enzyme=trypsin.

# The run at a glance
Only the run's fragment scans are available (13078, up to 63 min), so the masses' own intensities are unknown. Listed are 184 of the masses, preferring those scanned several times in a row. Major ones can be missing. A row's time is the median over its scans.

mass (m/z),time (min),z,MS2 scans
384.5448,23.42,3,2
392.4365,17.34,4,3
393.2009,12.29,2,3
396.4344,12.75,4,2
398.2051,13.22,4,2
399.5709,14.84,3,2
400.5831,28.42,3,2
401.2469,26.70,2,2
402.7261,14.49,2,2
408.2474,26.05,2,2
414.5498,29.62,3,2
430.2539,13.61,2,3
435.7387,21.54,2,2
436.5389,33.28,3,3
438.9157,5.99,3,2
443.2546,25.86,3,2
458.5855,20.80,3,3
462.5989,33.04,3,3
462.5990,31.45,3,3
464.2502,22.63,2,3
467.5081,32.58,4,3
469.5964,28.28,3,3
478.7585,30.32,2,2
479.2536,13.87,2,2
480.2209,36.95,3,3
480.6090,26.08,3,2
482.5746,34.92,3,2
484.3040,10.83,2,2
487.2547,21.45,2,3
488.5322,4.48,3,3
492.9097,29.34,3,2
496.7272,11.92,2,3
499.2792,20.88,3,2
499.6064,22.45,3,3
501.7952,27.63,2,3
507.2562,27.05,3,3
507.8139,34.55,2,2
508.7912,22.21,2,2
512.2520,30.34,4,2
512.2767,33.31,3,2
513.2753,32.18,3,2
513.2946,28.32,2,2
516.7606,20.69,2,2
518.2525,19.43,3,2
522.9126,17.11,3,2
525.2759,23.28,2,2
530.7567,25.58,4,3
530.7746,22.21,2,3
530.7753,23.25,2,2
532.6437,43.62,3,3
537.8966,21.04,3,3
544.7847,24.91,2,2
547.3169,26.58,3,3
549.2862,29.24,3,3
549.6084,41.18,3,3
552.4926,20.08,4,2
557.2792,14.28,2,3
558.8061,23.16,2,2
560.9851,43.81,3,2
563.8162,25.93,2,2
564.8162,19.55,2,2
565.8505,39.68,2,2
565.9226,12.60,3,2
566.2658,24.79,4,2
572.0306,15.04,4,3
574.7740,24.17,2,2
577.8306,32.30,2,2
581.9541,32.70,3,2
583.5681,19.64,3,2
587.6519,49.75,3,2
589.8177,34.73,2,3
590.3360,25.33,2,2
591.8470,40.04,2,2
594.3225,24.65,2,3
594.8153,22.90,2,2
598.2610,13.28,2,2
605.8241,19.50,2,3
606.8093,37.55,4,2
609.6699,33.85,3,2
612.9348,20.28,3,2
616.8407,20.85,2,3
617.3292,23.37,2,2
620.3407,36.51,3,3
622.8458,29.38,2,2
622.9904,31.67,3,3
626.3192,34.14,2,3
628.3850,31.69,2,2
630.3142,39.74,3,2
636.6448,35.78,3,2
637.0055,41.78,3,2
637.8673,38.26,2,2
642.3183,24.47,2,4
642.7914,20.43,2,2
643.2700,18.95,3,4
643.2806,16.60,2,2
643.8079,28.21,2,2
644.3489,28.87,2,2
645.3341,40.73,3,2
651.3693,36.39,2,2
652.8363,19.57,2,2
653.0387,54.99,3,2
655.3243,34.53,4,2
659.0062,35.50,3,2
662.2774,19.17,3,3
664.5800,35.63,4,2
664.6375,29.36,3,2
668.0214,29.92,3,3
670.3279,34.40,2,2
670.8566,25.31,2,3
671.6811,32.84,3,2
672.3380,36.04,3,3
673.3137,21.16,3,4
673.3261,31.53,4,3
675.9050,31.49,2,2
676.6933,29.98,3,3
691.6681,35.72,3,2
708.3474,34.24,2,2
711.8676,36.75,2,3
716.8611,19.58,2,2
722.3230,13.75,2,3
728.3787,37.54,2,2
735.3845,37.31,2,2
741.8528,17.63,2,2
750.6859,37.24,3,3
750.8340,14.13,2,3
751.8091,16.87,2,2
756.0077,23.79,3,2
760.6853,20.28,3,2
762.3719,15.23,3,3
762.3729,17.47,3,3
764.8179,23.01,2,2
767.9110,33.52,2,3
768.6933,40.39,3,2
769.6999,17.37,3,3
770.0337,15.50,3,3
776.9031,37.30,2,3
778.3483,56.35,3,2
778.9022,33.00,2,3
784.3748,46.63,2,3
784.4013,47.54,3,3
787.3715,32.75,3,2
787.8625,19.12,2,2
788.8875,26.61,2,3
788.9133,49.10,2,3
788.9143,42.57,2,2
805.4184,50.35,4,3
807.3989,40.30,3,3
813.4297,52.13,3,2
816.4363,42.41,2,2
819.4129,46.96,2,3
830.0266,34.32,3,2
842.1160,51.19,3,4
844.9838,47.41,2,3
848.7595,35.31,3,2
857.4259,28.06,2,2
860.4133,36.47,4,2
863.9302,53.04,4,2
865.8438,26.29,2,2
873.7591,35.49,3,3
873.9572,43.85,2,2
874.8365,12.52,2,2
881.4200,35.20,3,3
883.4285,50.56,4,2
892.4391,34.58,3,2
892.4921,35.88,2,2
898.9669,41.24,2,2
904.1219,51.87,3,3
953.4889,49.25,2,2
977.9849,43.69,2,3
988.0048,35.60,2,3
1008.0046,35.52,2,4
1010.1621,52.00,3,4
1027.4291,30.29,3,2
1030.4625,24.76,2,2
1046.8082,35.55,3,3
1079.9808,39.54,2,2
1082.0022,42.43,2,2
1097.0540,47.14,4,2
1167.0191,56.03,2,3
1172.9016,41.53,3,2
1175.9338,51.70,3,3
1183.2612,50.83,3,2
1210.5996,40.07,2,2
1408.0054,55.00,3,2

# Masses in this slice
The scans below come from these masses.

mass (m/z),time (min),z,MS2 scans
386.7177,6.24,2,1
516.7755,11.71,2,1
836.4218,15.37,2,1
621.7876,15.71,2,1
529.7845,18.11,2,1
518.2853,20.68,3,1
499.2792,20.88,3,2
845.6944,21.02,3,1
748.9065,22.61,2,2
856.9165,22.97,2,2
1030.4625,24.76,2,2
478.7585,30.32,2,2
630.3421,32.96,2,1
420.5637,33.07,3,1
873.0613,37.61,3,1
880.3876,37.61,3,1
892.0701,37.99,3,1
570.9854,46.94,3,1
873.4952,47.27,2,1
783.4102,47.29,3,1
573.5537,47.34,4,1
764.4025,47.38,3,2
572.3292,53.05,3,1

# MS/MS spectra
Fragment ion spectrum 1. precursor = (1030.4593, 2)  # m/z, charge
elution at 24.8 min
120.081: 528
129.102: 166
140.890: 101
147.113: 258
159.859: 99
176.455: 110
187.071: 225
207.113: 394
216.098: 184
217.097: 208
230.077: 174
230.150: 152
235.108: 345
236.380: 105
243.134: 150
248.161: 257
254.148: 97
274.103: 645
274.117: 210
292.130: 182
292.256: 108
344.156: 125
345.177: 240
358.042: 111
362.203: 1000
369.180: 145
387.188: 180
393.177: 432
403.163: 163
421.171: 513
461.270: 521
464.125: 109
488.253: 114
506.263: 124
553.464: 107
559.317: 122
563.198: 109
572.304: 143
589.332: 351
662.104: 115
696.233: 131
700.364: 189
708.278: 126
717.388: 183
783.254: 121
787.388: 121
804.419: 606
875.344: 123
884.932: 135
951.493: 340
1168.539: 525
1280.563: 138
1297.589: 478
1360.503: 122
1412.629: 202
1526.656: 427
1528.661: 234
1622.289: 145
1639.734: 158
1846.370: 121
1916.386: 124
Explained peaks: F immonium = 120.08 | y1-18 = 129.10 | y1 = 147.11 | int GE = 187.07 | a2 = 207.11 | int SQ = 216.10 | b2-18 = 217.10 | int NN[Deamidated] = 230.08 | y2-18 = 230.15 | b2 = 235.11 | int EL = 243.13 | y2 = 248.16 | int SGE = 274.10 | b3-18 = 274.12 | b3 = 292.13 | int SQQ = 344.16 | y3-17 = 345.18 | y3 = 362.20 | int SGEL = 387.19 | a4 = 393.18 | b4-18 = 403.16 | b4 = 421.17 | y4 = 461.27 | y5-17 = 572.30 | y5 = 589.33 | y6-17 = 700.36 | y6 = 717.39 | y7-17 = 787.39 | y7 = 804.42 | b8-17 = 875.34 | y8 = 951.49 | y10 = 1168.54 | y11-17 = 1280.56 | y11 = 1297.59 | y12 = 1412.63 | y13 = 1526.66 | y14 = 1639.73
Candidates:
* FSGELNN[Deamidated]EGC[Carbamidomethyl]FSQQVNTK | 0.80
* FSGELN[Deamidated]NEGC[Carbamidomethyl]FSQQVNTK | 0.20
Too few site-determining ions to place the modification firmly.

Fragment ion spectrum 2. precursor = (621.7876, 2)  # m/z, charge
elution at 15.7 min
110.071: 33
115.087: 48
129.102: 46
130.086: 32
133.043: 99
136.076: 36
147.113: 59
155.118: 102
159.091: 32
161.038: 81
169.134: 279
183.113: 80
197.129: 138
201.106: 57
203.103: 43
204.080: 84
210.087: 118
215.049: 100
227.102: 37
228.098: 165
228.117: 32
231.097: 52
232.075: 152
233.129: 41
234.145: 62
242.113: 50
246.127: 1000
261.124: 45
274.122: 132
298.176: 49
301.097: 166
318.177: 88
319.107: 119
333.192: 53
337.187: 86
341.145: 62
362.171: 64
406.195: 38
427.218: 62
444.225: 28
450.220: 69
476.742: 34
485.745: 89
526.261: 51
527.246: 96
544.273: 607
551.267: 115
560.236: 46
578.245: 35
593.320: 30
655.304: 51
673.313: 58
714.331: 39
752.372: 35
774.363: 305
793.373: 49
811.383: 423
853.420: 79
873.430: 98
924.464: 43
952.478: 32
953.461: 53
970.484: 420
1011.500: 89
Explained peaks: y1-18 = 129.10 | y1-17 = 130.09 | C(cam) immonium = 133.04 | Y immonium = 136.08 | y1 = 147.11 | a2 = 204.08 | b2 = 232.08 | y2 = 234.15 | int SLP = 298.18 | b3-18 = 301.10 | b3 = 319.11 | int PYT = 362.17 | y7^2 = 406.20 | y4 = 450.22 | y5 = 551.27 | int PYTSE = 578.25 | y6 = 714.33 | y7-18 = 793.37 | y7 = 811.38 | y8 = 924.46 | y9 = 1011.50
Candidates:
* AC[Carbamidomethyl]SLPYTSESK | 0.99
Probably mixed in: C[Carbamidomethyl]LPVTEPENGK (2+), giving b2 = 274.12 | y3 = 318.18 | y5 = 544.27 | y6 = 673.31 | y7 = 774.36 | y8 = 873.43 | y9 = 970.48

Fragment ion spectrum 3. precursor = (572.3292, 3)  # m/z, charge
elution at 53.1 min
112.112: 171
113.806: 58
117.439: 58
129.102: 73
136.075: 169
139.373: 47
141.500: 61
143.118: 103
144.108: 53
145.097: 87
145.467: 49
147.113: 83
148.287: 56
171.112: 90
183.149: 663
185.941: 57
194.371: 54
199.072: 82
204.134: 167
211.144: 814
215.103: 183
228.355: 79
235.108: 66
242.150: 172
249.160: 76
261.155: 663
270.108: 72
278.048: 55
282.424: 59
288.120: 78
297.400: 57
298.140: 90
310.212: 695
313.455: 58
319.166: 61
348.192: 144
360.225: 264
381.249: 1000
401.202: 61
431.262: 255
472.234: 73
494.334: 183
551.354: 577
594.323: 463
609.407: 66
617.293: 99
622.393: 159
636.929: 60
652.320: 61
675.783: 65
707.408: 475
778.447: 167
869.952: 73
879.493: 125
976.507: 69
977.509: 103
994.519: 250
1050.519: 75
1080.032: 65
Explained peaks: y1-18 = 129.10 | Y immonium = 136.08 | int VA-28 = 143.12 | y1 = 147.11 | int VA = 171.11 | a2 = 183.15 | y2 = 204.13 | b2 = 211.14 | int VD = 215.10 | int YA = 235.11 | int ALG = 242.15 | y3 = 261.16 | int DTA-18 = 270.11 | int DTA = 288.12 | b3 = 310.21 | int ALY = 348.19 | y4 = 360.23 | b4 = 381.25 | int DTAL = 401.20 | y5 = 431.26 | b5 = 494.33 | b6 = 551.35 | y6 = 594.32 | b7 = 622.39 | y7 = 707.41 | y8 = 778.45 | y9 = 879.49 | y10-18 = 976.51 | y10 = 994.52
Candidates:
* [Delta:H(2)C(2)]-ALVALGAVDTALYAVGGK | 0.90

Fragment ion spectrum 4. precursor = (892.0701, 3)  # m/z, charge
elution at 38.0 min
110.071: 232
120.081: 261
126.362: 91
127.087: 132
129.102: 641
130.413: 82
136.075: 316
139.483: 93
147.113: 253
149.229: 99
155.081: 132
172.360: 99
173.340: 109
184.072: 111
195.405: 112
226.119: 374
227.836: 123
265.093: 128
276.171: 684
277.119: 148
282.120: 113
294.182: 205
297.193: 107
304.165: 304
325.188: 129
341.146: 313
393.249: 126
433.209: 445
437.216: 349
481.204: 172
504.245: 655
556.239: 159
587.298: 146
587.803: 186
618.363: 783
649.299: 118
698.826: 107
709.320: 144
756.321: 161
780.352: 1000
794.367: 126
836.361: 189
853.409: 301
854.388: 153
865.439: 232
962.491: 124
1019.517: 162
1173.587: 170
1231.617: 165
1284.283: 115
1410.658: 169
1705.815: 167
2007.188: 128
Explained peaks: F immonium = 120.08 | int GP-28 = 127.09 | a1 = 129.10 | Y immonium = 136.08 | y1 = 147.11 | int GP = 155.08 | int PQ = 226.12 | a2 = 276.17 | int FE = 277.12 | y2 = 294.18 | b2 = 304.17 | int PQV = 325.19 | y3 = 393.25 | b3 = 433.21 | b4 = 504.25 | y12^2 = 587.30 | y12^2 13C = 587.80 | y5 = 618.36 | b7 = 836.36 | y9 = 962.49 | y10 = 1019.52 | y12 = 1173.59
Candidates:
* [Carbamidomethyl]-VFEAMNSYDLGC[Carbamidomethyl]GPGGGDTAPQVFK | 0.40
* anything else | 0.60

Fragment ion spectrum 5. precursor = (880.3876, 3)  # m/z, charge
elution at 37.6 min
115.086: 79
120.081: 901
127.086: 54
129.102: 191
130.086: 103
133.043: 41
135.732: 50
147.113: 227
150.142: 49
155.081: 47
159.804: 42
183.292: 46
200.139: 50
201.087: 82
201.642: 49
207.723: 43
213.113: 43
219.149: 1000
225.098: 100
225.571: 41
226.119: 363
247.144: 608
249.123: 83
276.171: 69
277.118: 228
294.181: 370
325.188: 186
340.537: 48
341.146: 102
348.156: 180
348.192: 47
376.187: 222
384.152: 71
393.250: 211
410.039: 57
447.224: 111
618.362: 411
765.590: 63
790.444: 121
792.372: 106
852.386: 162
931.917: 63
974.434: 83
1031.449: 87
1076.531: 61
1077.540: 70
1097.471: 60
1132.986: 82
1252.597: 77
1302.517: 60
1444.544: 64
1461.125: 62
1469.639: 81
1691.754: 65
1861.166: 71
Explained peaks: F immonium = 120.08 | int GP-28 = 127.09 | y1-18 = 129.10 | y1-17 = 130.09 | C(cam) immonium = 133.04 | y1 = 147.11 | int GP = 155.08 | int EA = 201.09 | a2 = 219.15 | int PQ = 226.12 | b2 = 247.14 | int FE-28 = 249.12 | y2-18 = 276.17 | int FE = 277.12 | y2 = 294.18 | int PQV = 325.19 | int FEA = 348.16 | a3 = 348.19 | b3 = 376.19 | y3 = 393.25 | b4 = 447.22 | y5 = 618.36 | y7 = 790.44 | y19^2 = 974.43 | y20^2 = 1031.45 | y13 = 1252.60 | y15 = 1469.64
Candidates:
* VFEAMNSYDLGC[Carbamidomethyl]GPGGGDTAPQVFK + a sodium ion in place of a proton (+21.982 Da) (site open) | 0.90

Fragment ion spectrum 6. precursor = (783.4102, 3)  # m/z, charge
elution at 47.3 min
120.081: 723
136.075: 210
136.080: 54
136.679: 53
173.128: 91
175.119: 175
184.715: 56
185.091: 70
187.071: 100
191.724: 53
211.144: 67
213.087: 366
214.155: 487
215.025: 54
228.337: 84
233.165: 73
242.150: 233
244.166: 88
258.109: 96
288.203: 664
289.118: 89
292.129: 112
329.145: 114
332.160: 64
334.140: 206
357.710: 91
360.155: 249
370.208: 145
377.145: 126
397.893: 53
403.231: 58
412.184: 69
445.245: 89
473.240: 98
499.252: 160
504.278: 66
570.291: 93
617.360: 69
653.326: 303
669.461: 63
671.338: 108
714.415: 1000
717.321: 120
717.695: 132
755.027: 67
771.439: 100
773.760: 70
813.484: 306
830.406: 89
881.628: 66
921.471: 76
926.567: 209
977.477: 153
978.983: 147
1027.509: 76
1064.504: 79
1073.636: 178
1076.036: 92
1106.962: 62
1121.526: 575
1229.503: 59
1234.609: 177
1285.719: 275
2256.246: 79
Explained peaks: F immonium = 120.08 | Y immonium = 136.08 | y1 = 175.12 | int PD-28 = 185.09 | int PL = 211.14 | int PD = 213.09 | a2 = 214.16 | b2 = 242.15 | int QE = 258.11 | y2 = 288.20 | int YQ = 292.13 | int QEA = 329.15 | y6^2 = 357.71 | int PDF = 360.16 | b3 = 370.21 | y3 = 403.23 | int PDFI = 473.24 | b4 = 499.25 | y4 = 504.28 | b5 = 570.29 | y5 = 617.36 | b6-18 = 653.33 | b6 = 671.34 | y6 = 714.42 | y7 = 813.48 | y8 = 926.57 | y9 = 1073.64 | y11 = 1285.72
Candidates:
* [Carbamidomethyl]-ALQEATYQTPDFIVPLTDLR | 0.75
* anything else | 0.25

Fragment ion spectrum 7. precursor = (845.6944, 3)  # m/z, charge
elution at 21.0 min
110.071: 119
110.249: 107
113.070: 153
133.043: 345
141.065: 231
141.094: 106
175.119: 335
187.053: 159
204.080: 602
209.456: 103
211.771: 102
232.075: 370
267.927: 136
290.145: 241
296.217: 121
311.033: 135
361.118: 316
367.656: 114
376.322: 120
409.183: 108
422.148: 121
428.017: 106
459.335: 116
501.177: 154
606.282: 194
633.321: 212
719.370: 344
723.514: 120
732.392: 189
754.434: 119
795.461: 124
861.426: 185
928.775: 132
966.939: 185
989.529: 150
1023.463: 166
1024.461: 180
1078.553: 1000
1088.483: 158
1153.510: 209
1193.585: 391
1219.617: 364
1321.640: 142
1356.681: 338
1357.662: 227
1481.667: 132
Explained peaks: H immonium = 110.07 | a1 = 133.04 | y1 = 175.12 | a2 = 204.08 | b2 = 232.08 | y2 = 290.15 | b3 = 361.12 | int NC[Carbamidomethyl]F = 422.15 | y5 = 633.32 | y6 = 732.39 | y7 = 861.43 | y8 = 989.53 | y16^2 = 1023.46 | y10 = 1219.62 | y11 = 1356.68
Candidates:
* C[Carbamidomethyl]AEENC[Carbamidomethyl]FMHHTEKEVTLEDR | 0.99

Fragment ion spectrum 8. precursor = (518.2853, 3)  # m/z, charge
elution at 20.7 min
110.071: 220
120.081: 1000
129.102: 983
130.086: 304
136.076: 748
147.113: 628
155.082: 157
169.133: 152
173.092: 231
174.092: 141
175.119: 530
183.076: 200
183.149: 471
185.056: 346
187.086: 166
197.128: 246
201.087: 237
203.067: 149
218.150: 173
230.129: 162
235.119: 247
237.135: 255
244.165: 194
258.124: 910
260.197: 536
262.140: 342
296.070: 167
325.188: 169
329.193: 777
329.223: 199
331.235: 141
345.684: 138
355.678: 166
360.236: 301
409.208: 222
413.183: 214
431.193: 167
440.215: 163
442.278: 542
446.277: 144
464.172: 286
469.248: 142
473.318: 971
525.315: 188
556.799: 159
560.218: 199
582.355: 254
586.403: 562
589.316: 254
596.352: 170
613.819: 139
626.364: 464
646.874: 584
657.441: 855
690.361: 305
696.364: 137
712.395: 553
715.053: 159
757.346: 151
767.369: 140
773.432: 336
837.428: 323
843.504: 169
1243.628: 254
Explained peaks: a2 = 169.13 | y1 = 175.12 | b2 = 197.13 | int PIN = 325.19 | y5^2 = 329.22 | y2 = 360.24 | int PIND = 440.22 | y3 = 473.32 | y4 = 586.40 | y5 = 657.44 | b8 = 767.37 | y7 = 843.50 | y11 = 1243.63
Candidates:
* VPINDGNGEAILK[Carbamidomethyl]R | 0.90

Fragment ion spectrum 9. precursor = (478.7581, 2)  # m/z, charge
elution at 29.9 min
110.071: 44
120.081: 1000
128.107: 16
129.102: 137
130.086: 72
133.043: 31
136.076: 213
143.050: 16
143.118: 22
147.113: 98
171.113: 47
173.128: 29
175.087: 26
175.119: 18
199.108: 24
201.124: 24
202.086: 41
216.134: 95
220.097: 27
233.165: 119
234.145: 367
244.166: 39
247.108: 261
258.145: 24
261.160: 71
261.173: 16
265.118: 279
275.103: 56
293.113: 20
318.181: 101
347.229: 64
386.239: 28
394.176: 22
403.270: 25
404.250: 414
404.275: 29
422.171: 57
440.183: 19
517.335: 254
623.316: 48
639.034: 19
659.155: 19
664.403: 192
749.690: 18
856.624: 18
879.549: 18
Explained peaks: F immonium = 120.08 | y1-18 = 129.10 | y1-17 = 130.09 | Y immonium = 136.08 | int LG-28 = 143.12 | y1 = 147.11 | int LG = 171.11 | int LS-28 = 173.13 | int LS = 201.12 | y2-18 = 216.13 | int FL-28 = 233.17 | y2 = 234.15 | int GLS = 258.15 | int FL = 261.16 | a2 = 265.12 | b2-18 = 275.10 | b2 = 293.11 | int FLG = 318.18 | y3 = 347.23 | y4-18 = 386.24 | y4 = 404.25 | b3-18 = 422.17 | b3 = 440.18 | y5 = 517.34 | y6 = 664.40
Candidates:
* EYFLGLSK | 0.99

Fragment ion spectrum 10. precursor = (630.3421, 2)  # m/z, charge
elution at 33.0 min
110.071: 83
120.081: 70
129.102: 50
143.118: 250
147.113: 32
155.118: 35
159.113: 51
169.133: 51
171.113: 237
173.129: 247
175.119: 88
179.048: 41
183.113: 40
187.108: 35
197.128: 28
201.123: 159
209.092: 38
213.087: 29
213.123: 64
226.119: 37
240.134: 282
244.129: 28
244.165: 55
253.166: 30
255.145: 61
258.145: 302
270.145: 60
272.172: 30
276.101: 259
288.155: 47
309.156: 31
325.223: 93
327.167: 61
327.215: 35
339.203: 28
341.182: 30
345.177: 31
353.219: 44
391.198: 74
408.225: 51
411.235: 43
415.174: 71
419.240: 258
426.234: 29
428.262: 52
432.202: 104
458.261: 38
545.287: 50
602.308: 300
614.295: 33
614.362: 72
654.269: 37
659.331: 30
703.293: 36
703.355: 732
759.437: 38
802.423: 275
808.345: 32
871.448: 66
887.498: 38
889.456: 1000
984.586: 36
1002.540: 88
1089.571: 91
Explained peaks: a2 = 143.12 | int SV-28 = 159.11 | b2 = 171.11 | int LS-28 = 173.13 | y1 = 179.05 | int LS-18 = 183.11 | int SV = 187.11 | int LS = 201.12 | b3-18 = 240.13 | b3 = 258.15 | int SIS-18 = 270.15 | y2 = 276.10 | int SIS = 288.16 | int GIR = 327.22 | int SVTG = 345.18 | b4-18 = 353.22 | y3-17 = 415.17 | int TGIR = 428.26 | y3 = 432.20 | b5 = 458.26 | y4 = 545.29 | y5 = 602.31 | y6 = 703.36 | y7 = 802.42 | y8-18 = 871.45 | y8 = 889.46 | b10 = 984.59 | y9 = 1002.54 | y10 = 1089.57
Candidates:
* GLSISVTGIRPC[Carbamidomethyl] | 0.99

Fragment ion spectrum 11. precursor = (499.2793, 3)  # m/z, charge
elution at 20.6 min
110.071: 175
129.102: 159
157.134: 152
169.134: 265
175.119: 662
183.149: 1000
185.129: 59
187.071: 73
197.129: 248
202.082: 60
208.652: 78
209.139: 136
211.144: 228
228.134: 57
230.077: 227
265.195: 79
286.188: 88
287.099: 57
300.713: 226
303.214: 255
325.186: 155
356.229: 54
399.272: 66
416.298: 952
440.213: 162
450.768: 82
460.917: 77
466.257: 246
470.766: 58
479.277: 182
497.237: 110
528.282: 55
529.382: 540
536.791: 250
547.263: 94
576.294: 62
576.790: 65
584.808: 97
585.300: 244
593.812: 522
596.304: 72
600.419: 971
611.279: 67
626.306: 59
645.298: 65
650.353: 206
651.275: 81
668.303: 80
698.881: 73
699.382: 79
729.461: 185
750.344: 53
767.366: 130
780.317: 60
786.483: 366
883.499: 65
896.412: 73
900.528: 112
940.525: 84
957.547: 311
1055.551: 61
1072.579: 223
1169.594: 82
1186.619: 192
Compared with scan 8, this peptide measures about 57.02 Da lighter. Shared peaks include that scan's b2, b8 and y1. Moved by the same mass, divided by the ion's charge: that scan's y2 to 303.21, y3 to 416.30, y4 to 529.38, y5 to 600.42, y5^2 to 300.71.
Explained peaks: int AI-28 = 157.13 | a2 = 169.13 | y1 = 175.12 | int PI-28 = 183.15 | int AI = 185.13 | int GE = 187.07 | b2 = 197.13 | int ND-28 = 202.08 | y3^2 = 208.65 | int PI = 211.14 | int IN = 228.13 | int ND = 230.08 | y4^2 = 265.20 | y2-17 = 286.19 | int NDG = 287.10 | y5^2 = 300.71 | y2 = 303.21 | int PIN = 325.19 | y6-18^2 = 356.23 | y3-17 = 399.27 | y3 = 416.30 | int PIND = 440.21 | y8^2 = 450.77 | y13^3 = 466.26 | y9-17^2 = 470.77 | y9^2 = 479.28 | int PINDG = 497.24 | y10-17^2 = 528.28 | y4 = 529.38 | y10^2 = 536.79 | y11-18^2 = 584.81 | y11-17^2 = 585.30 | y11^2 = 593.81 | b6 = 596.30 | y5 = 600.42 | int PINDGN = 611.28 | y12^2 = 650.35 | y13^2 = 698.88 | y13^2 13C = 699.38 | y6 = 729.46 | b8-17 = 750.34 | b8 = 767.37 | y7 = 786.48 | y8-17 = 883.50 | b9 = 896.41 | y8 = 900.53 | y9-17 = 940.53 | y9 = 957.55 | y10-17 = 1055.55 | y10 = 1072.58 | y11-17 = 1169.59 | y11 = 1186.62
Candidates:
* VPINDGNGEAILKR | 0.99

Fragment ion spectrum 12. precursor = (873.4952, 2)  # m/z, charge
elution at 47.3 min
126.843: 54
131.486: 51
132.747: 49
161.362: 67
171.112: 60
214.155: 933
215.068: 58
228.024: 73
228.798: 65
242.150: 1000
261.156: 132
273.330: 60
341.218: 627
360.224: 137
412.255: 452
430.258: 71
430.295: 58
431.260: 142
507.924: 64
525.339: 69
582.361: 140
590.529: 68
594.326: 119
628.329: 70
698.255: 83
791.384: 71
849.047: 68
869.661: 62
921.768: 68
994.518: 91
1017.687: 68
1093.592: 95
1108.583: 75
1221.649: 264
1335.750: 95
Relative to scan 3, this peptide measures about 31.01 Da heavier. The peaks in common include scan 3's y3, y4, y5, y6 and y10. Moved by the same mass: that scan's b2 to 242.15, b3 to 341.22, b4 to 412.26, b5 to 525.34, b6 to 582.36.
Explained peaks: int VA = 171.11 | a2 = 214.16 | b2 = 242.15 | y3 = 261.16 | b3 = 341.22 | y4 = 360.22 | b4 = 412.26 | y5 = 431.26 | b5 = 525.34 | b6 = 582.36 | y6 = 594.33 | y10 = 994.52 | y11 = 1093.59 | y13 = 1221.65
Candidates:
* [Carbamidomethyl]-ALVALGAVDTALYAVGGK | 0.75
* anything else | 0.25

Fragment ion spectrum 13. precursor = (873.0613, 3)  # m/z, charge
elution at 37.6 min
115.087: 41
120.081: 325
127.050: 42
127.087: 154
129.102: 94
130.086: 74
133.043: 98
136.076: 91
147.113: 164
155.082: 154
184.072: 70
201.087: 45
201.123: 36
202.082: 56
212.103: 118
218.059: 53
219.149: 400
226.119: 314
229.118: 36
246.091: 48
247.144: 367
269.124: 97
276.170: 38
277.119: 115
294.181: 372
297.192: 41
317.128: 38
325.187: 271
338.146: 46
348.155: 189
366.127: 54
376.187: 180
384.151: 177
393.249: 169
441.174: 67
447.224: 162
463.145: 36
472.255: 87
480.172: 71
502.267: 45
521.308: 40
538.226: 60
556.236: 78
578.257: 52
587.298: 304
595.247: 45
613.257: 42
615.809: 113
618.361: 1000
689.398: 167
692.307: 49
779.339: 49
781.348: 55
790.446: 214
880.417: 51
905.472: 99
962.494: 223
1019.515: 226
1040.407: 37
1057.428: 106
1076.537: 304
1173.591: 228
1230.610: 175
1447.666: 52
Compared with scan 5, the neutral mass is about 21.98 Da lighter. Shared peaks include scan 5's b2, b3, b4, y1, y2, y3, y5 and y7. Shifted by that mass: that scan's y13 to 1230.61, y15 to 1447.67.
Explained peaks: F immonium = 120.08 | int GP-28 = 127.09 | y1-18 = 129.10 | y1-17 = 130.09 | C(cam) immonium = 133.04 | Y immonium = 136.08 | y1 = 147.11 | int GP = 155.08 | int NS-18 = 184.07 | int EA = 201.09 | int DL-28 = 201.12 | int NS = 202.08 | int GPG = 212.10 | int GC[Carbamidomethyl] = 218.06 | a2 = 219.15 | int PQ = 226.12 | int DL = 229.12 | int MN = 246.09 | b2 = 247.14 | int GPGG = 269.12 | y2-18 = 276.17 | int FE = 277.12 | y2 = 294.18 | int AMN = 317.13 | int PQV = 325.19 | int FEA = 348.16 | int SYD = 366.13 | b3 = 376.19 | int PGGGD = 384.15 | y3 = 393.25 | b4 = 447.22 | int PQVF = 472.26 | int NSYD = 480.17 | y4 = 521.31 | y12^2 = 587.30 | y13^2 = 615.81 | y5 = 618.36 | y6 = 689.40 | b6 = 692.31 | b7 = 779.34 | y7 = 790.45 | y8 = 905.47 | y9 = 962.49 | y10 = 1019.52 | b9-17 = 1040.41 | b9 = 1057.43 | y11 = 1076.54 | y12 = 1173.59 | y13 = 1230.61 | y15 = 1447.67
Candidates:
* VFEAMNSYDLGC[Carbamidomethyl]GPGGGDTAPQVFK | 0.99

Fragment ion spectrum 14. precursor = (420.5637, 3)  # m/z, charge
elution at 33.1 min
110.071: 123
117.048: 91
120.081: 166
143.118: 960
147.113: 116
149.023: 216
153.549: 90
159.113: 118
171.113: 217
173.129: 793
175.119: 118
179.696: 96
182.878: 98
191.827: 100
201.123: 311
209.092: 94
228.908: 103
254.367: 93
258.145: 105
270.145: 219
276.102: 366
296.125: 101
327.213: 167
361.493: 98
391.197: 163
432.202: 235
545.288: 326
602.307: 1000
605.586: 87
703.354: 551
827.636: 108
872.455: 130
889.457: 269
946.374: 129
The same neutral mass as scan 10, at another charge and at about the same time. The peaks in common include that scan's b2, b3, y2, y3, y4, y5, y6 and y8.
Explained peaks: a2 = 143.12 | b2 = 171.11 | int LS-28 = 173.13 | int LS = 201.12 | b3 = 258.15 | y2 = 276.10 | int GIR = 327.21 | y3 = 432.20 | y4 = 545.29 | y5 = 602.31 | y6 = 703.35 | y8 = 889.46
Candidates:
* GLSISVTGIRPC[Carbamidomethyl] | 0.99

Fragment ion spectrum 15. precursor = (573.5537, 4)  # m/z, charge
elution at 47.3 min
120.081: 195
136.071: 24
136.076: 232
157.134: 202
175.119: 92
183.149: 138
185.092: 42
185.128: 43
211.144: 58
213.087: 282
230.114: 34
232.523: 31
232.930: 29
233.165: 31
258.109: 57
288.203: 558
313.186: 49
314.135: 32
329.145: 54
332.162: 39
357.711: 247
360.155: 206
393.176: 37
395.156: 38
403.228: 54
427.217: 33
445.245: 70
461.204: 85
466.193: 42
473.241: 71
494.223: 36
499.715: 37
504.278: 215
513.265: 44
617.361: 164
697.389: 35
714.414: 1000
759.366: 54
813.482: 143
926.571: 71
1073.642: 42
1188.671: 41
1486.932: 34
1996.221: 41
Explained peaks: F immonium = 120.08 | Y immonium = 136.08 | a2 = 157.13 | y1 = 175.12 | int PL-28 = 183.15 | int PD-28 = 185.09 | b2 = 185.13 | int PL = 211.14 | int PD = 213.09 | int QT = 230.11 | int QE = 258.11 | y2 = 288.20 | b3 = 313.19 | int TPD = 314.14 | int QEA = 329.15 | y6^2 = 357.71 | int PDF = 360.16 | int TYQ = 393.18 | y3 = 403.23 | int PLTD = 427.22 | int TPDF = 461.20 | int PDFI = 473.24 | int TYQT = 494.22 | y4 = 504.28 | b5 = 513.27 | y5 = 617.36 | y6-17 = 697.39 | y6 = 714.41 | b7-18 = 759.37 | y7 = 813.48 | y8 = 926.57 | y9 = 1073.64 | y10 = 1188.67
Candidates:
* ALQEATYQTPDFIVPLTDLR | 0.99

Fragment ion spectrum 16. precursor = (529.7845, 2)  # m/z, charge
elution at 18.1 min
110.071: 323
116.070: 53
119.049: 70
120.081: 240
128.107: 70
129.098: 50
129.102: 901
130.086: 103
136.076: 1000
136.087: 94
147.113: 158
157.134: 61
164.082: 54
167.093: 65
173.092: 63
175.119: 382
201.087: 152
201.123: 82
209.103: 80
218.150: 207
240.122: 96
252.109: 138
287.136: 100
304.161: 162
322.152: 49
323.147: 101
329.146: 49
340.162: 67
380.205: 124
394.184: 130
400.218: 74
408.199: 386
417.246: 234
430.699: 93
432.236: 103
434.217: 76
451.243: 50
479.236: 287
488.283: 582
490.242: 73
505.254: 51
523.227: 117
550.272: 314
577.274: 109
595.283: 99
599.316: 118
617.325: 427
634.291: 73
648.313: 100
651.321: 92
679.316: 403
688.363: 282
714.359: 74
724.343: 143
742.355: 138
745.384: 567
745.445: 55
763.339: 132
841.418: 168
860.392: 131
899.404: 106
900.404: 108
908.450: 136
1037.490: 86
Explained peaks: H immonium = 110.07 | F immonium = 120.08 | y1-18 = 129.10 | y1-17 = 130.09 | a1 = 136.09 | y1 = 147.11 | b1 = 164.08 | y2-17 = 201.12 | y2 = 218.15 | b3 = 322.15 | b5-18 = 490.24 | b6-18 = 577.27 | b6 = 595.28 | a7 = 714.36 | b7-18 = 724.34 | b7 = 742.36 | b8 = 841.42
Candidates:
* [Delta:H(2)C(2)]-HGTVSSFVAK | 0.80
* anything else | 0.20

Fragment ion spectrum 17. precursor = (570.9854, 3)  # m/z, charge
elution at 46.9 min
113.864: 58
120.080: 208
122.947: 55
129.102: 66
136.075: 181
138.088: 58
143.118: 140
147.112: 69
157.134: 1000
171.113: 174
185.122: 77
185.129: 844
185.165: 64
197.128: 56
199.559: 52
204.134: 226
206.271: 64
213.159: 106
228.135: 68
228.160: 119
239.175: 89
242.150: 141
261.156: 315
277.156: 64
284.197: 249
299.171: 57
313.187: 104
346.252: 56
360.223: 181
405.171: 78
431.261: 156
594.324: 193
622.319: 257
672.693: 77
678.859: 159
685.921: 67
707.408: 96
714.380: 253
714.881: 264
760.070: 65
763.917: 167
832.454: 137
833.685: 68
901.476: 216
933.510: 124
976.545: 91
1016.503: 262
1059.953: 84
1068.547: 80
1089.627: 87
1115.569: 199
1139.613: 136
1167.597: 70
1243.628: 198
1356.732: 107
Relative to scan 3, the neutral mass is about 4.03 Da lighter. Recurring here: scan 3's y1, y2, y3, y4, y5, y6 and y7.
Explained peaks: y1-18 = 129.10 | Y immonium = 136.08 | int VA-28 = 143.12 | y1 = 147.11 | a2 = 157.13 | int VA = 171.11 | b2 = 185.13 | int LV-28 = 185.17 | y2 = 204.13 | int LV = 213.16 | int GAV = 228.14 | int ALG = 242.15 | y3 = 261.16 | int LY = 277.16 | b3 = 284.20 | int ALGA = 313.19 | y4 = 360.22 | y5 = 431.26 | y6 = 594.32 | y13^2 = 622.32 | y14^2 = 678.86 | y7 = 707.41 | y15^2 = 714.38 | y15^2 13C = 714.88 | y16^2 = 763.92 | b9 = 832.45 | b10 = 933.51 | y10 = 1016.50 | y11 = 1115.57 | y13 = 1243.63
Candidates:
* ALVALGAVDTALYAVGGK plus a sodium ion in place of a proton (+21.982 Da), site not determined | 0.90

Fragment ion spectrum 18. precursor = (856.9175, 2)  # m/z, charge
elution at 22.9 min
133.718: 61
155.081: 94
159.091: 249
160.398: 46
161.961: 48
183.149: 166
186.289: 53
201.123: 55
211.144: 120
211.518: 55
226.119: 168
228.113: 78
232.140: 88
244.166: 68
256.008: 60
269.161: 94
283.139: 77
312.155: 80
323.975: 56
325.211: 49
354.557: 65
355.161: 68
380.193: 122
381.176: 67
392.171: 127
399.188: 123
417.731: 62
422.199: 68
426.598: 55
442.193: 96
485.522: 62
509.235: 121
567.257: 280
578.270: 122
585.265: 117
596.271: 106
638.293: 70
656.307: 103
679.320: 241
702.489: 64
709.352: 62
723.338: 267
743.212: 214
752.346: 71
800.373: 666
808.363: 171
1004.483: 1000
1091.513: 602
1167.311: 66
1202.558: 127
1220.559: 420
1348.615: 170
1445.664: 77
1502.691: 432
Explained peaks: int PG = 155.08 | a2 = 183.15 | b2 = 211.14 | int PQ = 226.12 | y2 = 232.14 | int GPQ = 283.14 | int PQE = 355.16 | int PGPQ = 380.19 | y3 = 392.17 | int PQES = 442.19 | int PGPQE = 509.24 | y5 = 578.27 | int PGPQES = 596.27 | y6 = 679.32 | b7 = 709.35 | y13^2 = 723.34 | y15^2 = 800.37 | y7 = 808.36 | y9 = 1004.48 | y10 = 1091.51 | y11 = 1220.56 | y12 = 1348.62 | y13 = 1445.66 | y14 = 1502.69
Candidates:
* LPGPQESPVETSVC[Carbamidomethyl]GR | 0.99

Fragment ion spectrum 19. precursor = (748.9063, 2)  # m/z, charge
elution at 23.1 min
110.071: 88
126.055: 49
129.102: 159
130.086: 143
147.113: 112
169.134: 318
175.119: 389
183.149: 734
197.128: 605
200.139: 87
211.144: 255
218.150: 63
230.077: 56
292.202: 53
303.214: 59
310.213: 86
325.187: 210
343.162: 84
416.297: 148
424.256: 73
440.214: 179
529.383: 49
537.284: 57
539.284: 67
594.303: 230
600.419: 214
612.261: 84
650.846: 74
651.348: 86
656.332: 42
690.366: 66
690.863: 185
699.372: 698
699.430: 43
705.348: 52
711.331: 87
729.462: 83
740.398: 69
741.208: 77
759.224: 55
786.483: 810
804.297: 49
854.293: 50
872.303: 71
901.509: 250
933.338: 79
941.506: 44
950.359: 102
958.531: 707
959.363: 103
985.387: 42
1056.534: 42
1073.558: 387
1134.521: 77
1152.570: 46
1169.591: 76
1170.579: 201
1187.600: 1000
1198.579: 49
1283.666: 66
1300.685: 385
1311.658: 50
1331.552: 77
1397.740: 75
Compared with scan 11, the neutral mass is about 0.98 Da heavier. The peaks in common include scan 11's b2, y1, y2, y3, y4, y5, y6 and y7. Moved by the same mass, divided by the ion's charge: that scan's y8 to 901.51, y9 to 958.53, y10 to 1073.56, y10^2 to 537.28, y11 to 1187.60.
Explained peaks: a2 = 169.13 | y1 = 175.12 | int PI-28 = 183.15 | b2 = 197.13 | int PI = 211.14 | int ND = 230.08 | b3-18 = 292.20 | y2 = 303.21 | b3 = 310.21 | int PIN = 325.19 | int IND = 343.16 | y3 = 416.30 | b4 = 424.26 | int PIND = 440.21 | y4 = 529.38 | y10^2 = 537.28 | b5 = 539.28 | y11^2 = 594.30 | y5 = 600.42 | int PINDGN[Deamidated] = 612.26 | y12^2 = 650.85 | y12^2 13C = 651.35 | y13-18^2 = 690.37 | y13-17^2 = 690.86 | y13^2 = 699.37 | b7 = 711.33 | y6 = 729.46 | parent-17^2 = 740.40 | y7 = 786.48 | y8 = 901.51 | y9-17 = 941.51 | y9 = 958.53 | y10-17 = 1056.53 | y10 = 1073.56 | y11-18 = 1169.59 | y11-17 = 1170.58 | y11 = 1187.60 | y12-17 = 1283.67 | y12 = 1300.69 | y13 = 1397.74
Candidates:
* VPINDGN[Deamidated]GEAILKR | 0.99

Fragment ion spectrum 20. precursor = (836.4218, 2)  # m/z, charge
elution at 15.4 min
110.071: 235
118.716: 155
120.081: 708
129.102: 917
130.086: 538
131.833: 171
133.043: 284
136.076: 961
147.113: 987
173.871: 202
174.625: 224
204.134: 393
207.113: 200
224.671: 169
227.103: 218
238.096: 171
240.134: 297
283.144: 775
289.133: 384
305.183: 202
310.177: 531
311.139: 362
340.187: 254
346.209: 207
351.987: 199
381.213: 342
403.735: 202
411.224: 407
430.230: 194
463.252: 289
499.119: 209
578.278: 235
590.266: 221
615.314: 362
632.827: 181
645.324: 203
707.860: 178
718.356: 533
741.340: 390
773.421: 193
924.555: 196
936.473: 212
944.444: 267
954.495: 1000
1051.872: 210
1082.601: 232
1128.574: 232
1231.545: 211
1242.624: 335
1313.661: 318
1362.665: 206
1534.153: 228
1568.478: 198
Explained peaks: y1-18 = 129.10 | y1-17 = 130.09 | C(cam) immonium = 133.04 | Y immonium = 136.08 | y1 = 147.11 | int PE = 227.10 | b2-18 = 240.13 | int C[Carbamidomethyl]K = 289.13 | y2 = 310.18 | int PEI = 340.19 | y3 = 381.21 | int PEIA = 411.22 | b4 = 430.23 | b5 = 590.27 | y5 = 615.31 | int PEIAYA = 645.32 | y12^2 = 707.86 | b6 = 718.36 | y8-18 = 936.47 | b8 = 944.44 | y8 = 954.50 | y9 = 1082.60 | b10 = 1128.57 | y10 = 1242.62 | y11 = 1313.66 | b12 = 1362.67
Candidates:
* KETAC[Carbamidomethyl]KPEIAYAYK | 0.99

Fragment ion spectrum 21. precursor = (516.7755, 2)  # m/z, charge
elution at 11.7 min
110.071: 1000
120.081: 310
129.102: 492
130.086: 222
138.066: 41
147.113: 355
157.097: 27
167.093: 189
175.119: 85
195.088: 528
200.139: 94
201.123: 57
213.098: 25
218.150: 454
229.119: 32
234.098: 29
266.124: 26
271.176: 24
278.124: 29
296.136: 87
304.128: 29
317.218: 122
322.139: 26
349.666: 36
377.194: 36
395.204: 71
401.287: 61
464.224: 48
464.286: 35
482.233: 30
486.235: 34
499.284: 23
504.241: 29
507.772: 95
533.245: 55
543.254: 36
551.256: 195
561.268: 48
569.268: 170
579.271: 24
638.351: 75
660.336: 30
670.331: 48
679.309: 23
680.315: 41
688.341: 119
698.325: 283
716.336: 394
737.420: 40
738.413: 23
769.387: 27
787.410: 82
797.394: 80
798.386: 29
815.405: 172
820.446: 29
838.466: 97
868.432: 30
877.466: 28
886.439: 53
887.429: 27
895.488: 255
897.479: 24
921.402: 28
Explained peaks: H immonium = 110.07 | F immonium = 120.08 | y1-18 = 129.10 | y1-17 = 130.09 | y1 = 147.11 | a2 = 167.09 | b2 = 195.09 | y2-18 = 200.14 | y2-17 = 201.12 | y2 = 218.15 | b3-18 = 278.12 | b3 = 296.14 | int SSF-18 = 304.13 | y3 = 317.22 | int SSF = 322.14 | b7-18^2 = 349.67 | b4-18 = 377.19 | b4 = 395.20 | b5-18 = 464.22 | y4 = 464.29 | b5 = 482.23 | parent-18^2 = 507.77 | b6-18 = 551.26 | b6 = 569.27 | y6 = 638.35 | a7 = 688.34 | b7-18 = 698.33 | b7 = 716.34 | y7 = 737.42 | a8 = 787.41 | b8-18 = 797.39 | b8 = 815.41 | y8 = 838.47 | b9-18 = 868.43 | b9 = 886.44 | y9 = 895.49
Candidates:
* HGTVSSFVAK | 0.99

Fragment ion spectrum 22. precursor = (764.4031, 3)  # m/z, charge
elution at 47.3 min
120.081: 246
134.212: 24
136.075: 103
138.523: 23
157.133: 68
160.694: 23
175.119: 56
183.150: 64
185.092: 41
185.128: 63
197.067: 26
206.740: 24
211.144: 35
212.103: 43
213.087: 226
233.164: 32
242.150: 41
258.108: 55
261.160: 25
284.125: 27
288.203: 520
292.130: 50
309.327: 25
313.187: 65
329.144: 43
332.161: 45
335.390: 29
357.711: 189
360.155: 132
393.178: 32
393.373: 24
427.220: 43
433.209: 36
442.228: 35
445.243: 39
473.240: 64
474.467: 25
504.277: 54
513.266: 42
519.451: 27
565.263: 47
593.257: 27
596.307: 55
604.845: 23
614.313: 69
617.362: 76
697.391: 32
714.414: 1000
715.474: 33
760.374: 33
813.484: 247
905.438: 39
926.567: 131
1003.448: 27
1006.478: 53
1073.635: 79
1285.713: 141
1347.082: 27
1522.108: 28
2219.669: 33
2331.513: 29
Same neutral mass as scan 15, at another charge and at about the same time. Shared peaks include scan 15's y2, y4, y5, y6, y6^2, y7, y8 and y9.
Explained peaks: F immonium = 120.08 | Y immonium = 136.08 | a2 = 157.13 | y1 = 175.12 | int PL-28 = 183.15 | int PD-28 = 185.09 | b2 = 185.13 | int PL = 211.14 | int PD = 213.09 | int FI-28 = 233.16 | int LQ = 242.15 | int QE = 258.11 | int FI = 261.16 | y2 = 288.20 | int YQ = 292.13 | b3 = 313.19 | int QEA = 329.14 | y6^2 = 357.71 | int PDF = 360.16 | int TYQ = 393.18 | int PLTD = 427.22 | b4 = 442.23 | int PDFI = 473.24 | y4 = 504.28 | b5 = 513.27 | b6-18 = 596.31 | b6 = 614.31 | y5 = 617.36 | y6-17 = 697.39 | y6 = 714.41 | y7 = 813.48 | b8 = 905.44 | y8 = 926.57 | b9 = 1006.48 | y9 = 1073.64 | y11 = 1285.71
Candidates:
* ALQEATYQTPDFIVPLTDLR | 0.99

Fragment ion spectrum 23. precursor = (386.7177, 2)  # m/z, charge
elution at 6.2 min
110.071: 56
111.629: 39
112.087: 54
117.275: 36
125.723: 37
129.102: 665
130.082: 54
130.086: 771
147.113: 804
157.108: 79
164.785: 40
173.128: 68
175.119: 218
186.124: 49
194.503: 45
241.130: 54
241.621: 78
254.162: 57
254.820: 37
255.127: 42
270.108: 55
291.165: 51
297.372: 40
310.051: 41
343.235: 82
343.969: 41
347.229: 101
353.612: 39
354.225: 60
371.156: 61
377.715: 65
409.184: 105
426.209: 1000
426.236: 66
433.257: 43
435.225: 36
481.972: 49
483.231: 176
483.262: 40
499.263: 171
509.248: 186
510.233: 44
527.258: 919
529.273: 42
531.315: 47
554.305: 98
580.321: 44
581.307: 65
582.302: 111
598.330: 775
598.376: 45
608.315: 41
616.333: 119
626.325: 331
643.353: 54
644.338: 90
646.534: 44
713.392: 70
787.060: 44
Explained peaks: R-17 immonium = 112.09 | y1-18 = 129.10 | y1-17 = 130.09 | y1 = 147.11 | b2 = 254.16 | b5-18^2 = 255.13 | int PGD = 270.11 | y3 = 347.23 | int PGDT = 371.16 | parent-18^2 = 377.72 | b4-17 = 409.18 | b4 = 426.21 | a5 = 499.26 | b5-18 = 509.25 | b5-17 = 510.23 | b5 = 527.26 | a6 = 598.33 | b6-18 = 608.32 | y6 = 616.33 | b6 = 626.33
Candidates:
* RPGDTVK | 0.98

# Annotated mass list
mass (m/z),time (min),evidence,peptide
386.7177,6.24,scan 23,RPGDTVK
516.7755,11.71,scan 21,HGTVSSFVAK
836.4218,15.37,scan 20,KETAC[Carbamidomethyl]KPEIAYAYK
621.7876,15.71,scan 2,AC[Carbamidomethyl]SLPYTSESK
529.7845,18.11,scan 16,[Delta:H(2)C(2)]-HGTVSSFVAK (uncertain)
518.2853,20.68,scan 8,VPINDGNGEAILK[Carbamidomethyl]R
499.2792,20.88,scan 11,VPINDGNGEAILKR
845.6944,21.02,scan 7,C[Carbamidomethyl]AEENC[Carbamidomethyl]FMHHTEKEVTLEDR
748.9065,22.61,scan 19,VPINDGN[Deamidated]GEAILKR
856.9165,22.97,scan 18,LPGPQESPVETSVC[Carbamidomethyl]GR
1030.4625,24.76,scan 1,FSGELNN[Deamidated]EGC[Carbamidomethyl]FSQQVNTK (site uncertain)
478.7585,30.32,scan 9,EYFLGLSK
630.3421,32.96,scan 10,GLSISVTGIRPC[Carbamidomethyl]
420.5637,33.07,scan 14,GLSISVTGIRPC[Carbamidomethyl]
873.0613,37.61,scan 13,VFEAMNSYDLGC[Carbamidomethyl]GPGGGDTAPQVFK
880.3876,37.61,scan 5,VFEAMNSYDLGC[Carbamidomethyl]GPGGGDTAPQVFK with a sodium ion in place of a proton (+21.982 Da) (unlocalised)
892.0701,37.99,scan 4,[Carbamidomethyl]-VFEAMNSYDLGC[Carbamidomethyl]GPGGGDTAPQVFK (only a guess)
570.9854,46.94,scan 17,ALVALGAVDTALYAVGGK with a sodium ion in place of a proton (+21.982 Da) (unlocalised)
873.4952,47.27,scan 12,[Carbamidomethyl]-ALVALGAVDTALYAVGGK (uncertain)
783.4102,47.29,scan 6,[Carbamidomethyl]-ALQEATYQTPDFIVPLTDLR (uncertain)
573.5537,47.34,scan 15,ALQEATYQTPDFIVPLTDLR
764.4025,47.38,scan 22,ALQEATYQTPDFIVPLTDLR
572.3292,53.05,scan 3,[Delta:H(2)C(2)]-ALVALGAVDTALYAVGGK